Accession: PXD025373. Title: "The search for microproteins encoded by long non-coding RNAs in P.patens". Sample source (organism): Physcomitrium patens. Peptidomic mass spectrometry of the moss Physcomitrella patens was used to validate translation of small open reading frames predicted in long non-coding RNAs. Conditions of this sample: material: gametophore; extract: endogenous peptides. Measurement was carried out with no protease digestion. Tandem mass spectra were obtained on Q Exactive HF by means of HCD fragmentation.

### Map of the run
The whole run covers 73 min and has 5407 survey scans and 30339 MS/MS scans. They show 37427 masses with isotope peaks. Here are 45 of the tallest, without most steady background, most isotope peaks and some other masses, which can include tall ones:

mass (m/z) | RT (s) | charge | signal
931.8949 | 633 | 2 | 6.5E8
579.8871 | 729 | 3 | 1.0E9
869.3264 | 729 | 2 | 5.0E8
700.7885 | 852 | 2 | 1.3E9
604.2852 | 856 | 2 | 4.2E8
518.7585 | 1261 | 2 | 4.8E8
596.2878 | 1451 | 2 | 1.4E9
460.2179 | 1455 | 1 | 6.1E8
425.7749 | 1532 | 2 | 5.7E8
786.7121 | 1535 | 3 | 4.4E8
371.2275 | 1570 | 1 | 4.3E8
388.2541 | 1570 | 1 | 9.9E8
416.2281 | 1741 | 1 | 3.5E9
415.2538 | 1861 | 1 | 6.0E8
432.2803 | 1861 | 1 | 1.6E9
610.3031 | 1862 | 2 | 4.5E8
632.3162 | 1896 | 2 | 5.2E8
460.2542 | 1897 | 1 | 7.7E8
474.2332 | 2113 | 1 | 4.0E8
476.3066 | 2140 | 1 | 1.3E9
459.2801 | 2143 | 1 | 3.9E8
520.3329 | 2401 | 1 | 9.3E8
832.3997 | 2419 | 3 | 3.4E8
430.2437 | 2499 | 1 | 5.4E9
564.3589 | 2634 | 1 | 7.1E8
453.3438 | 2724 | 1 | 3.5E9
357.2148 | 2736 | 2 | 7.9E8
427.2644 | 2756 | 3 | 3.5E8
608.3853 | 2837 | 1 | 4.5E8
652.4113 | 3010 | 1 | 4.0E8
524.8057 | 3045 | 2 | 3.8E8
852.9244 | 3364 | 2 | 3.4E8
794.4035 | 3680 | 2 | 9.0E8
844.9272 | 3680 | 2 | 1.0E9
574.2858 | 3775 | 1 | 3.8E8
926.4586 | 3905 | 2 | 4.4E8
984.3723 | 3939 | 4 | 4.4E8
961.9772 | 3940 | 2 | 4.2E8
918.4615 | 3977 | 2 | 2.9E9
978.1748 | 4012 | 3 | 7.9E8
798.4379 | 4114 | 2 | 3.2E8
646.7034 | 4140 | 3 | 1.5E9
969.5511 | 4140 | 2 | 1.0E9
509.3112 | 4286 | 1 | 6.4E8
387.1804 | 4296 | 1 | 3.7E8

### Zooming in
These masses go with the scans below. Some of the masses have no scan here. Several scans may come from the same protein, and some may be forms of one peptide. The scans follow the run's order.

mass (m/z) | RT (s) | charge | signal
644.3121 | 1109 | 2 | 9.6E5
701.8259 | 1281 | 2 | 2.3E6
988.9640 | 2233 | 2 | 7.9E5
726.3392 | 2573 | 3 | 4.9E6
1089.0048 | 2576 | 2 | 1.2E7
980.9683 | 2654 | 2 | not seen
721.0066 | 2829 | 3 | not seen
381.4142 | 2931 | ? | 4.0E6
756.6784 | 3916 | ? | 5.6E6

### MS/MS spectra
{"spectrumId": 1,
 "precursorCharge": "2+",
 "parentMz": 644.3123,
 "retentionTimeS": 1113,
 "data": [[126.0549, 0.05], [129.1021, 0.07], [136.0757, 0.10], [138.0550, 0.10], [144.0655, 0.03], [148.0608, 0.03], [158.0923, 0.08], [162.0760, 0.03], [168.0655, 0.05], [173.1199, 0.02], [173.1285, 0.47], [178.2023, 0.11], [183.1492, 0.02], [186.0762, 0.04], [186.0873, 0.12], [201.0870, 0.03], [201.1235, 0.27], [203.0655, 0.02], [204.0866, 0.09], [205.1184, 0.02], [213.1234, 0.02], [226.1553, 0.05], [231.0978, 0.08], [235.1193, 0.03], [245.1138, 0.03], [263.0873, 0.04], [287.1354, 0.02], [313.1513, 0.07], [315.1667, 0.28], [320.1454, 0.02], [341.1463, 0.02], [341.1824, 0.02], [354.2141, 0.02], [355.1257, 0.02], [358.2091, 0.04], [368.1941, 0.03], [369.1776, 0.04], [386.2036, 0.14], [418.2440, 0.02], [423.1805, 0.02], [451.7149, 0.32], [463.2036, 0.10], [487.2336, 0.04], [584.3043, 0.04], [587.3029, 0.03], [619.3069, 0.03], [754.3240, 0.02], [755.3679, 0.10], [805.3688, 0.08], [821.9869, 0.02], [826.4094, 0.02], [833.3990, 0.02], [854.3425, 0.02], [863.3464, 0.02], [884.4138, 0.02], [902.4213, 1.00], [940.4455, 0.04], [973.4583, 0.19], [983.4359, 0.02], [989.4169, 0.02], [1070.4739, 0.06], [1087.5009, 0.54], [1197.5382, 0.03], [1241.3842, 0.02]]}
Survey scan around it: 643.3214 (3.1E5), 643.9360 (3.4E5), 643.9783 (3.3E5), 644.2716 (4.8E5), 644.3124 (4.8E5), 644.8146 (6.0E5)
Marked peaks: y1 (148.06); y2 (263.09); y4 (463.20); y5 (619.31); y7 (805.37); y8 (902.42); y8^2+ (451.71); y9 (973.46); y9^2+ (487.23); y10 (1087.50); b2 (201.12); b3 (315.17); b4 (386.20); y8-H2O (884.41); y10-NH3 (1070.47); b4-H2O (368.19); b4-NH3 (369.18); a2 (173.13); a4 (358.21); NA-CO internal (158.09); NA internal (186.09); SD internal (203.07)
Possible peptides:
#1 TVNAPGERISDE: 0.99

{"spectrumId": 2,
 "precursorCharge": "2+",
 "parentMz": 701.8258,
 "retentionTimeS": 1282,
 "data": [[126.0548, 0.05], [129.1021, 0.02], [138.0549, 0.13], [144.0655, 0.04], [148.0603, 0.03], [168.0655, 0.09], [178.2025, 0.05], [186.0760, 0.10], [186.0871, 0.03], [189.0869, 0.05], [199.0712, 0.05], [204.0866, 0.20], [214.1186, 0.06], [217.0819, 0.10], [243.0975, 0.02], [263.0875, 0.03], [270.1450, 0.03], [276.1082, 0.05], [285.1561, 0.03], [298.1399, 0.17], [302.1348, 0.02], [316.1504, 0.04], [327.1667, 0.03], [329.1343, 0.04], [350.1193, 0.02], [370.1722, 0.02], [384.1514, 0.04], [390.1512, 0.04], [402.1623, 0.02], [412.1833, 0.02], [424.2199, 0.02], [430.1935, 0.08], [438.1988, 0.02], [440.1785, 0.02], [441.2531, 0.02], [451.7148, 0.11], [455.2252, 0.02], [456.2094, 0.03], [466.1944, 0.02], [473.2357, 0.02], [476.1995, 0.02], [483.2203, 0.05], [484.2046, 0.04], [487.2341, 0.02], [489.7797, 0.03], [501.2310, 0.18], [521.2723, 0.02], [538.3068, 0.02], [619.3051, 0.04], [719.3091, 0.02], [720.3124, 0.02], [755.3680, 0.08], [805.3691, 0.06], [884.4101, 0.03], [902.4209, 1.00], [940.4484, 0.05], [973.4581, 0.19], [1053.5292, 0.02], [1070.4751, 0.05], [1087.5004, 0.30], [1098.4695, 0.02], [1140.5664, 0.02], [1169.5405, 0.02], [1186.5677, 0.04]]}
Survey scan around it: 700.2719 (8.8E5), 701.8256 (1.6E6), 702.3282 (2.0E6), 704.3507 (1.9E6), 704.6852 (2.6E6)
Against scan 1, this peptide measures about 115.03 Da heavier. Shared peaks include scan 1's y2, y5, y7, y8, y8^2+, y9, y9^2+ and y10. Shifted by that mass: that scan's b2 to 316.15 (b3 here), b3 to 430.19 (b4 here), b4 to 501.23 (b5 here).
Marked peaks: y1 (148.06); y2 (263.09); y3 (350.12); y5 (619.31); y7 (805.37); y8 (902.42); y8^2+ (451.71); y9 (973.46); y9^2+ (487.23); y10 (1087.50); y11 (1186.57); b2 (217.08); b3 (316.15); b4 (430.19); b5 (501.23); b9 (940.45); b10 (1053.53); b11 (1140.57); y8-H2O (884.41); y10-NH3 (1070.48); y11-NH3 (1169.54); b2-H2O (199.07); b3-H2O (298.14); b4-H2O (412.18); b5-H2O (483.22); b5-NH3 (484.20); a2 (189.09); a5 (473.24); NA internal (186.09); VN internal (214.12); VNA internal (285.16)
Possible peptides:
#1 DTVNAPGERISDE: 0.99

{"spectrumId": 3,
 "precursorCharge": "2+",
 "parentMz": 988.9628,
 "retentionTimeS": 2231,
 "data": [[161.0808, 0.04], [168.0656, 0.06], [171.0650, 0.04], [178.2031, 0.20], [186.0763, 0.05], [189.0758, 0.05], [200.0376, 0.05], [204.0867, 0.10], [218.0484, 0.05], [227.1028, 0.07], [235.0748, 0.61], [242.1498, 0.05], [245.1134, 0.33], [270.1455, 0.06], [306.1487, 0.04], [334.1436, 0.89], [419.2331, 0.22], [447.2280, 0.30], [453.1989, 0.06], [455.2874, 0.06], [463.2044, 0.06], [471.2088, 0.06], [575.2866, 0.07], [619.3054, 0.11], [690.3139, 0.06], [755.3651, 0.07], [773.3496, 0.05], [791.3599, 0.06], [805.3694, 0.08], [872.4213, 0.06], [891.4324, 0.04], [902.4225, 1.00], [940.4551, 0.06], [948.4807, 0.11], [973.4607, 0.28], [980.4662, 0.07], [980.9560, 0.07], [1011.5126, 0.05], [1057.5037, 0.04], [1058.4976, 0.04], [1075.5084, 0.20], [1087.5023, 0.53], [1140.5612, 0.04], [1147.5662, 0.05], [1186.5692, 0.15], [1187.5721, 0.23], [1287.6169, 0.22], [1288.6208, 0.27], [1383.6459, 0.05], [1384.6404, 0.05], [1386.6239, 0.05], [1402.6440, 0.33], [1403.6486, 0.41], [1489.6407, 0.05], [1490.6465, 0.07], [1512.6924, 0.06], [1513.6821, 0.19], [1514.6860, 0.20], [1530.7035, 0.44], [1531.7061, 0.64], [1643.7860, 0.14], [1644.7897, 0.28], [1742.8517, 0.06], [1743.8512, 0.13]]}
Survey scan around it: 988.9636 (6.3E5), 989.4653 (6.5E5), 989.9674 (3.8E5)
Compared with scan 2, the neutral mass is about 574.27 Da heavier. Recurring here: that scan's y5, y7, y8, y9, y10 and y11. Moved by the same mass: scan 2's b2 to 791.36 (b7 here), b5 to 1075.51 (b10 here).
Marked peaks: y4 (463.20); y5 (619.31); y7 (805.37); y8 (902.42); y9 (973.46); y10 (1087.50); y11 (1186.57); y12 (1287.62); y13 (1402.64); y14 (1530.70); y15 (1643.79); y16 (1742.85); b2 (235.07); b3 (334.14); b4 (447.23); b5 (575.29); b6 (690.31); b7 (791.36); b10 (1075.51); y13-H2O (1384.64); y14-H2O (1512.69); y14-NH3 (1513.68); b3-CH4SO (270.15); b7-H2O (773.35); b8-H2O (872.42); b10-CH4SO (1011.51); b10-H2O (1057.50); a3 (306.15); a4 (419.23); IQ internal (242.15); b10-H2O isotope (1058.50); y12 isotope (1288.62); y13 isotope (1403.65); y14-NH3 isotope (1514.69); y14 isotope (1531.71); y15 isotope (1644.79)
Possible peptides:
#1 SM(ox)VIQDTVNAPGERISDE: 0.99

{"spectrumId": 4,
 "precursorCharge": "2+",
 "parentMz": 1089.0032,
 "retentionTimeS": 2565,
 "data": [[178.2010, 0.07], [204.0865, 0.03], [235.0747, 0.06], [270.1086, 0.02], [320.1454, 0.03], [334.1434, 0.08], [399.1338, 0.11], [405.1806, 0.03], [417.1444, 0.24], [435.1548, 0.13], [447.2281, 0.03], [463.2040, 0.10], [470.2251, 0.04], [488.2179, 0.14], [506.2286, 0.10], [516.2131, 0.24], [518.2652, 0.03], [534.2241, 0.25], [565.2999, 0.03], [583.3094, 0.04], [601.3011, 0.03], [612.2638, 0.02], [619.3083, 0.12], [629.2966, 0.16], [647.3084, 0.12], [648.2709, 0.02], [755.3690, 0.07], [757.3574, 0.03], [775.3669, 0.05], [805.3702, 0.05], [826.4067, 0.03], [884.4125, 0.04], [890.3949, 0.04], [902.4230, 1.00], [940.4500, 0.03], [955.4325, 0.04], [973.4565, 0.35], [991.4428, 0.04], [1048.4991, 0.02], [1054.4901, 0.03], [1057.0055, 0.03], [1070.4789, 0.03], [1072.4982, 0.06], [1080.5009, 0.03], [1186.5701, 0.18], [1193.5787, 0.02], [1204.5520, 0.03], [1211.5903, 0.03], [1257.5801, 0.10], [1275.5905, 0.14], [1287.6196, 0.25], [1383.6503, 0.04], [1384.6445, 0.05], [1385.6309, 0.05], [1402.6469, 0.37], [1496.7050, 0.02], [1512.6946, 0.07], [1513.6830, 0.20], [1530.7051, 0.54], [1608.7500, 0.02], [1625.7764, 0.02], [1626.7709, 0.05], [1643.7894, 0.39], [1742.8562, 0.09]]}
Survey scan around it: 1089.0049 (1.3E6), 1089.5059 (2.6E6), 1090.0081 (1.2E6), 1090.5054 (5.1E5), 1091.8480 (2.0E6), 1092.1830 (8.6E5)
Compared with scan 3, this peptide measures about 200.08 Da heavier. Recurring here: that scan's y8, y9, y11, y12, y13, y14, y15 and y16. Shifted by that mass: that scan's b2 to 435.15 (b4 here), b3 to 534.22 (b5 here), b4 to 647.31 (b6 here), b5 to 775.37 (b7 here), b6 to 890.39 (b8 here).
Marked peaks: y4 (463.20); y5 (619.31); y7 (805.37); y8 (902.42); y9 (973.46); y11 (1186.57); y12 (1287.62); y13 (1402.65); y14 (1530.71); y15 (1643.79); y16 (1742.86); b4 (435.15); b5 (534.22); b6 (647.31); b7 (775.37); b8 (890.39); b9 (991.44); b11 (1204.55); b12 (1275.59); y5-H2O (601.30); y8-H2O (884.41); y10-NH3 (1070.48); y13-H2O (1384.64); y13-NH3 (1385.63); y14-H2O (1512.69); y14-NH3 (1513.68); y15-H2O (1625.78); y15-NH3 (1626.77); b3-H2O (270.11); b4-H2O (417.14); b5-CH4SO (470.23); b5-H2O (516.21); b6-CH4SO (583.31); b6-H2O (629.30); b7-H2O (757.36); b10-H2O (1072.50); b12-CH4SO (1211.59); b12-H2O (1257.58); a5 (506.23); precursor-CH4SO^2+ (1057.01); precursor-NH3^2+ (1080.50); SM(ox) internal (235.07); SM(ox)V internal (334.14); ASM(ox)V internal (405.18); SM(ox)VI internal (447.23)
Possible peptides:
#1 EASM(ox)VIQDTVNAPGERISDE: 0.99

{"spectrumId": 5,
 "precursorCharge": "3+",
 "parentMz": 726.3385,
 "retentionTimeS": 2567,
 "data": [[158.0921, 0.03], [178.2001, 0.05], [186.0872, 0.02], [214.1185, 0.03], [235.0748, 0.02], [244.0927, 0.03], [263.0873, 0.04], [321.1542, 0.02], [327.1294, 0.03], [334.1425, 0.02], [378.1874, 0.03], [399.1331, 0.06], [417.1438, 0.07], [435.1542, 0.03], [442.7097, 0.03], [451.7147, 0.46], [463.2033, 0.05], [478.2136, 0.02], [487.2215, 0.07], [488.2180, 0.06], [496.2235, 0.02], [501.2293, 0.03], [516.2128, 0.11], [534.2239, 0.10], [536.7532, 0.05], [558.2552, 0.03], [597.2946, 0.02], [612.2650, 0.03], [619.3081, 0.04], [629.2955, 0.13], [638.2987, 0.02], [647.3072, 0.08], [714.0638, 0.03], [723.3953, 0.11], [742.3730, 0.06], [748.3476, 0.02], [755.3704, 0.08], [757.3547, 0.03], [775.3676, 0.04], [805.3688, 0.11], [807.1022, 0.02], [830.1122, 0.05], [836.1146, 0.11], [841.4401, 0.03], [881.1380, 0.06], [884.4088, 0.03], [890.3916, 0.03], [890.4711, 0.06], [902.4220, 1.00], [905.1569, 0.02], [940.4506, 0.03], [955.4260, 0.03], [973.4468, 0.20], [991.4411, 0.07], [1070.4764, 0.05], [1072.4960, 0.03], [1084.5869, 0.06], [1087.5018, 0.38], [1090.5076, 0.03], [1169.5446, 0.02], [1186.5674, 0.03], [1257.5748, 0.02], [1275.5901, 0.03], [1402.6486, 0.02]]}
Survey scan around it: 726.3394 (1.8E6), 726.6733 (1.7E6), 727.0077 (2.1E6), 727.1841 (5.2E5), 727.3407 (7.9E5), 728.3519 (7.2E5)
The same neutral mass as scan 4, in a different charge state and at about the same time. Recurring here: scan 4's b9, b12, y4, y5, y7, y8, y11 and y13.
Marked peaks: y2 (263.09); y4 (463.20); y5 (619.31); y6 (748.35); y7 (805.37); y8 (902.42); y8^2+ (451.71); y10 (1087.50); y11 (1186.57); y13 (1402.65); b4 (435.15); b5 (534.22); b6 (647.31); b7 (775.37); b8 (890.39); b9 (991.44); b10 (1090.51); b12 (1275.59); y8-H2O (884.41); y8-H2O^2+ (442.71); y10-NH3 (1070.48); y11-NH3 (1169.54); b4-H2O (417.14); b5-H2O (516.21); b6-H2O (629.30); b7-H2O (757.35); b10-H2O (1072.50); b12-H2O (1257.57); NA-CO internal (158.09); NA internal (186.09); VN internal (214.12); SM(ox) internal (235.07); QD internal (244.09); SM(ox)V internal (334.14)
Possible peptides:
#1 EASM(ox)VIQDTVNAPGERISDE: 0.99

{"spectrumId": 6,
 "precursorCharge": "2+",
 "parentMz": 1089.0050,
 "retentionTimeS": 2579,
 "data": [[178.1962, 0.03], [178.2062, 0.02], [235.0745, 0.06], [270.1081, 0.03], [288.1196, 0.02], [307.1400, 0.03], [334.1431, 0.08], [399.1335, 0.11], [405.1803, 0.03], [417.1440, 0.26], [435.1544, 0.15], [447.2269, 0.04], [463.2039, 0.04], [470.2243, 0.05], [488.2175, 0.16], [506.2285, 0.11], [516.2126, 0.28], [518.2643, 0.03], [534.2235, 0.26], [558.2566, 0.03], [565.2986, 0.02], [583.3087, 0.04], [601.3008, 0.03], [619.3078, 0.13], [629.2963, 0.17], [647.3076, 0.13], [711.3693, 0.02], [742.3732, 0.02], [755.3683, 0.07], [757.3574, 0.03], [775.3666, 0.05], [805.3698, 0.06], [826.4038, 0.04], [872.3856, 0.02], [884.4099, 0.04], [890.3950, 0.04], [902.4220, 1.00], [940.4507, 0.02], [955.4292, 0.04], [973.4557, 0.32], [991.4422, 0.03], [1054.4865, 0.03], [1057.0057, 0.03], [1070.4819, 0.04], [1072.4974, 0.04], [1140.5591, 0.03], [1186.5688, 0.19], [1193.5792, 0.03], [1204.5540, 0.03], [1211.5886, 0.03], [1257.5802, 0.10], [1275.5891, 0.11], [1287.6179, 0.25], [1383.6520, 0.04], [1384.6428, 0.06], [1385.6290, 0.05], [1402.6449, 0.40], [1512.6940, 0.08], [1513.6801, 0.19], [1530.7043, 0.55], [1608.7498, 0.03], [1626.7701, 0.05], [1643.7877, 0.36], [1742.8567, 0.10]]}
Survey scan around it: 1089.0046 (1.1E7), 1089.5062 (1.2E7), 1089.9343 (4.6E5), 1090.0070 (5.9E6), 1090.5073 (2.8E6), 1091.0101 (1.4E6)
The same neutral mass as scan 5, at another charge and at about the same time. Shared peaks include that scan's b9, b12, y4, y5, y7, y8, y11 and y13.
Marked peaks: y4 (463.20); y5 (619.31); y7 (805.37); y8 (902.42); y9 (973.46); y11 (1186.57); y12 (1287.62); y13 (1402.64); y14 (1530.70); y15 (1643.79); y16 (1742.86); b3 (288.12); b4 (435.15); b5 (534.22); b6 (647.31); b7 (775.37); b8 (890.40); b9 (991.44); b11 (1204.55); b12 (1275.59); y5-H2O (601.30); y8-H2O (884.41); y10-NH3 (1070.48); y13-H2O (1384.64); y13-NH3 (1385.63); y14-H2O (1512.69); y14-NH3 (1513.68); y15-NH3 (1626.77); b3-H2O (270.11); b4-H2O (417.14); b5-CH4SO (470.22); b5-H2O (516.21); b6-CH4SO (583.31); b6-H2O (629.30); b7-CH4SO (711.37); b7-H2O (757.36); b8-H2O (872.39); b10-H2O (1072.50); b11-CH4SO (1140.56); b12-CH4SO (1211.59); b12-H2O (1257.58); a5 (506.23); precursor-CH4SO^2+ (1057.01); SM(ox) internal (235.07); SM(ox)V internal (334.14); ASM(ox)V internal (405.18); SM(ox)VI internal (447.23)
Possible peptides:
#1 EASM(ox)VIQDTVNAPGERISDE: 0.99

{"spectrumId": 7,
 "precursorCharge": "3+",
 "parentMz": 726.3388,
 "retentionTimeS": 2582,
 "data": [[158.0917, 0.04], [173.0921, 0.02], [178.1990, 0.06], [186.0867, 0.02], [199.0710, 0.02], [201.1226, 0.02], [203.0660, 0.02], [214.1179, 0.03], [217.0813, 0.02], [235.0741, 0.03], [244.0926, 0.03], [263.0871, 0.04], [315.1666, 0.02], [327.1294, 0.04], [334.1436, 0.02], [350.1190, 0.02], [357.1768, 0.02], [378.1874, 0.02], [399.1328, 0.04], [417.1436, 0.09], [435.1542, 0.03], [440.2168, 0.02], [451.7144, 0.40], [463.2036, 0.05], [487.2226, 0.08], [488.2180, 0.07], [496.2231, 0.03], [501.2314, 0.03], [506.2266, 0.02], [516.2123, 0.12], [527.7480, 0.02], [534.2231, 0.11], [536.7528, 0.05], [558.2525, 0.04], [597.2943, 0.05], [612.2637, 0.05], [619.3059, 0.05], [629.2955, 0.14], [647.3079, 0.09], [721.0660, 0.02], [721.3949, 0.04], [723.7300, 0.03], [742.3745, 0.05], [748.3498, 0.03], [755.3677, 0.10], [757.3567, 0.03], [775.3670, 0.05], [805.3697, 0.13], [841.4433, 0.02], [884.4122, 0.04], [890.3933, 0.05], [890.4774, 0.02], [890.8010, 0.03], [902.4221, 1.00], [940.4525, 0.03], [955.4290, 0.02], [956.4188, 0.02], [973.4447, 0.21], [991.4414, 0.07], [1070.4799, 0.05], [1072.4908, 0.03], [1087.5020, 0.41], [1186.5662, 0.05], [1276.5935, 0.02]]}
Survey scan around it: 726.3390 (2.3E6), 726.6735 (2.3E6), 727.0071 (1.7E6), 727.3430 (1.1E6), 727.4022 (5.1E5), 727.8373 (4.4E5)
Same neutral mass as scan 6, at another charge and at about the same time. The peaks in common include scan 6's b7, b8, b9, y4, y5, y7, y8 and y11.
Marked peaks: y2 (263.09); y3 (350.12); y4 (463.20); y5 (619.31); y6 (748.35); y7 (805.37); y8 (902.42); y8^2+ (451.71); y10 (1087.50); y11 (1186.57); b4 (435.15); b5 (534.22); b6 (647.31); b7 (775.37); b8 (890.39); b9 (991.44); y8-H2O (884.41); y10-NH3 (1070.48); b4-H2O (417.14); b5-H2O (516.21); b6-H2O (629.30); b7-H2O (757.36); b10-H2O (1072.49); a2 (173.09); a5 (506.23); NA-CO internal (158.09); NA internal (186.09); DT-H2O internal (199.07); TV internal (201.12); SD internal (203.07); VN internal (214.12); DT internal (217.08); SM(ox) internal (235.07); QD internal (244.09); TVN internal (315.17); SM(ox)V internal (334.14); IQD internal (357.18)
Possible peptides:
#1 EASM(ox)VIQDTVNAPGERISDE: 0.98

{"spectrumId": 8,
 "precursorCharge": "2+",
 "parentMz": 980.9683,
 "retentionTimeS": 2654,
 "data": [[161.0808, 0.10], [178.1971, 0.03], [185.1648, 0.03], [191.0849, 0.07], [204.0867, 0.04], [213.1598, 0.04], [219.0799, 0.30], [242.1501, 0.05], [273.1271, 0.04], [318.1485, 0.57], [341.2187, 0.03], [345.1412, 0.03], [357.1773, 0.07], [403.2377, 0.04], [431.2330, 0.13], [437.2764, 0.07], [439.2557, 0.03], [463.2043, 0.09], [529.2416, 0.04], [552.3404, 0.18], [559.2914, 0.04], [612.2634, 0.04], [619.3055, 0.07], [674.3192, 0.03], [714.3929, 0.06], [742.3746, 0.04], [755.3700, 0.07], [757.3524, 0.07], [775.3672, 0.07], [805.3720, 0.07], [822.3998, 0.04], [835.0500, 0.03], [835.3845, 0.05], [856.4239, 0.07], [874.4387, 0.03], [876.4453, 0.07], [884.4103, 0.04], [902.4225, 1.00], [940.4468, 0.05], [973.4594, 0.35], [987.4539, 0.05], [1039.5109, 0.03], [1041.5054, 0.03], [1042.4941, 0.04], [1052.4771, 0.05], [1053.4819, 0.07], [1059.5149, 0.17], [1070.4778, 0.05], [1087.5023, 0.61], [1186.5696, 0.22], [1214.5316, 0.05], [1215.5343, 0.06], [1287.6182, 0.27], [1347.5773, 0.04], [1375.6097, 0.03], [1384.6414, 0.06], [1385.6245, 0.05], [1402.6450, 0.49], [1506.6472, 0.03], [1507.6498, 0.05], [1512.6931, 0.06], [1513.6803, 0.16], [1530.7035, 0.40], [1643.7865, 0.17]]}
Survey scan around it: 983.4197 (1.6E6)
Against scan 3, the neutral mass is about 15.99 Da lighter. The peaks in common include that scan's y8, y9, y10, y11, y12, y13, y14 and y15. Shifted by that mass: that scan's b2 to 219.08, b3 to 318.15, b4 to 431.23, b5 to 559.29, b6 to 674.32.
Marked peaks: y4 (463.20); y5 (619.31); y7 (805.37); y8 (902.42); y9 (973.46); y10 (1087.50); y11 (1186.57); y12 (1287.62); y13 (1402.65); y14 (1530.70); y15 (1643.79); y15^2+ (822.40); b2 (219.08); b3 (318.15); b4 (431.23); b5 (559.29); b6 (674.32); b7 (775.37); b8 (874.44); b10 (1059.51); y8-H2O (884.41); y10-NH3 (1070.48); y13-H2O (1384.64); y13-NH3 (1385.62); y14-H2O (1512.69); y14-NH3 (1513.68); b7-H2O (757.35); b8-H2O (856.42); b10-H2O (1041.51); b10-NH3 (1042.49); a2 (191.08); a4 (403.24); VI-CO internal (185.16); VI internal (213.16); IQ internal (242.15); VIQ internal (341.22); QDT internal (345.14); IQD internal (357.18)
Possible peptides:
#1 SMVIQDTVNAPGERISDE: 0.99

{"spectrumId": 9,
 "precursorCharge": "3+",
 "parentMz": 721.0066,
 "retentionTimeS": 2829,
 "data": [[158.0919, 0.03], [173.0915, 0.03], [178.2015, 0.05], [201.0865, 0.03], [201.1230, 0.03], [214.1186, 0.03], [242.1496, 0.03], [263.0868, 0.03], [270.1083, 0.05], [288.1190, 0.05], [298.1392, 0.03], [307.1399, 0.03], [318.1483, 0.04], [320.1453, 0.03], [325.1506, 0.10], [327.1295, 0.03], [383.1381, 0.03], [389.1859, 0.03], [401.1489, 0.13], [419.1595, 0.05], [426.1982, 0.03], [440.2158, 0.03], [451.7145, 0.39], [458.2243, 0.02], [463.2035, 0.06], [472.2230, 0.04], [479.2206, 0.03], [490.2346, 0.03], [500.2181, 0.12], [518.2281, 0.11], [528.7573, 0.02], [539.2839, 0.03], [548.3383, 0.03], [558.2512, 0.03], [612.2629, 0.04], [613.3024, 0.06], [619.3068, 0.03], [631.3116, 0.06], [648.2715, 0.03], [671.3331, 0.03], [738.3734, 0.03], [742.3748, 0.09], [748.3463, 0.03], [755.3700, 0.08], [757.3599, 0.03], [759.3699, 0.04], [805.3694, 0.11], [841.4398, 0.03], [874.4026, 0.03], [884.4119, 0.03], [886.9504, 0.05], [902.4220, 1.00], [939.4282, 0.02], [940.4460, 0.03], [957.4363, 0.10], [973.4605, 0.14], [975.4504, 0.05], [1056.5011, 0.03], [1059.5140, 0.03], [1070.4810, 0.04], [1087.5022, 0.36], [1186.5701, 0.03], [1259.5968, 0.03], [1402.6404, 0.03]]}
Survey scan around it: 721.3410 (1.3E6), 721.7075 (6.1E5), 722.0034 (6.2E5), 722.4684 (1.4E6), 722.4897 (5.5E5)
Against scan 4, this peptide measures about 15.99 Da lighter. Shared peaks include that scan's y4, y5, y7, y8, y9, y11 and y13. Moved by the same mass: that scan's b4 to 419.16, b5 to 518.23, b6 to 631.31, b7 to 759.37, b8 to 874.40.
Marked peaks: y2 (263.09); y4 (463.20); y5 (619.31); y6 (748.35); y7 (805.37); y8 (902.42); y8^2+ (451.71); y9 (973.46); y10 (1087.50); y11 (1186.57); y13 (1402.64); b2 (201.09); b3 (288.12); b4 (419.16); b5 (518.23); b6 (631.31); b7 (759.37); b8 (874.40); b9 (975.45); b12 (1259.60); y8-H2O (884.41); y10-NH3 (1070.48); b3-H2O (270.11); b4-H2O (401.15); b5-H2O (500.22); b6-H2O (613.30); b9-H2O (957.44); b10-H2O (1056.50); a2 (173.09); a5 (490.23); TV internal (201.12); VN internal (214.12); IQ internal (242.15); SMV internal (318.15); ASMV internal (389.19); IQDT internal (458.22)
Possible peptides:
#1 EASMVIQDTVNAPGERISDE: 0.99

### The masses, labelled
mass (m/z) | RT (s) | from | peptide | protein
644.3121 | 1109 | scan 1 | TVNAPGERISDE | Uncharacterized protein (A9SSU4)
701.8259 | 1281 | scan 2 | DTVNAPGERISDE | Uncharacterized protein (A9SSU4)
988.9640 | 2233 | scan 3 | SM(ox)VIQDTVNAPGERISDE | Uncharacterized protein (A9SSU4)
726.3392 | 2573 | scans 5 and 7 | EASM(ox)VIQDTVNAPGERISDE | Uncharacterized protein (A9SSU4)
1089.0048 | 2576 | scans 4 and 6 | EASM(ox)VIQDTVNAPGERISDE | Uncharacterized protein (A9SSU4)
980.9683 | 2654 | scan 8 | SMVIQDTVNAPGERISDE | Uncharacterized protein (A9SSU4)
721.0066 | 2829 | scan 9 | EASMVIQDTVNAPGERISDE | Uncharacterized protein (A9SSU4)
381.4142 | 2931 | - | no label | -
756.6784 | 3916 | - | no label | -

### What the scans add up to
- Scans 1, 2, 3, 4, 5, 6, 7, 8 and 9: 4 peptides of Uncharacterized protein (LOC112285801, A9SSU4). These scans cover residues 616-635 of its 635 residues.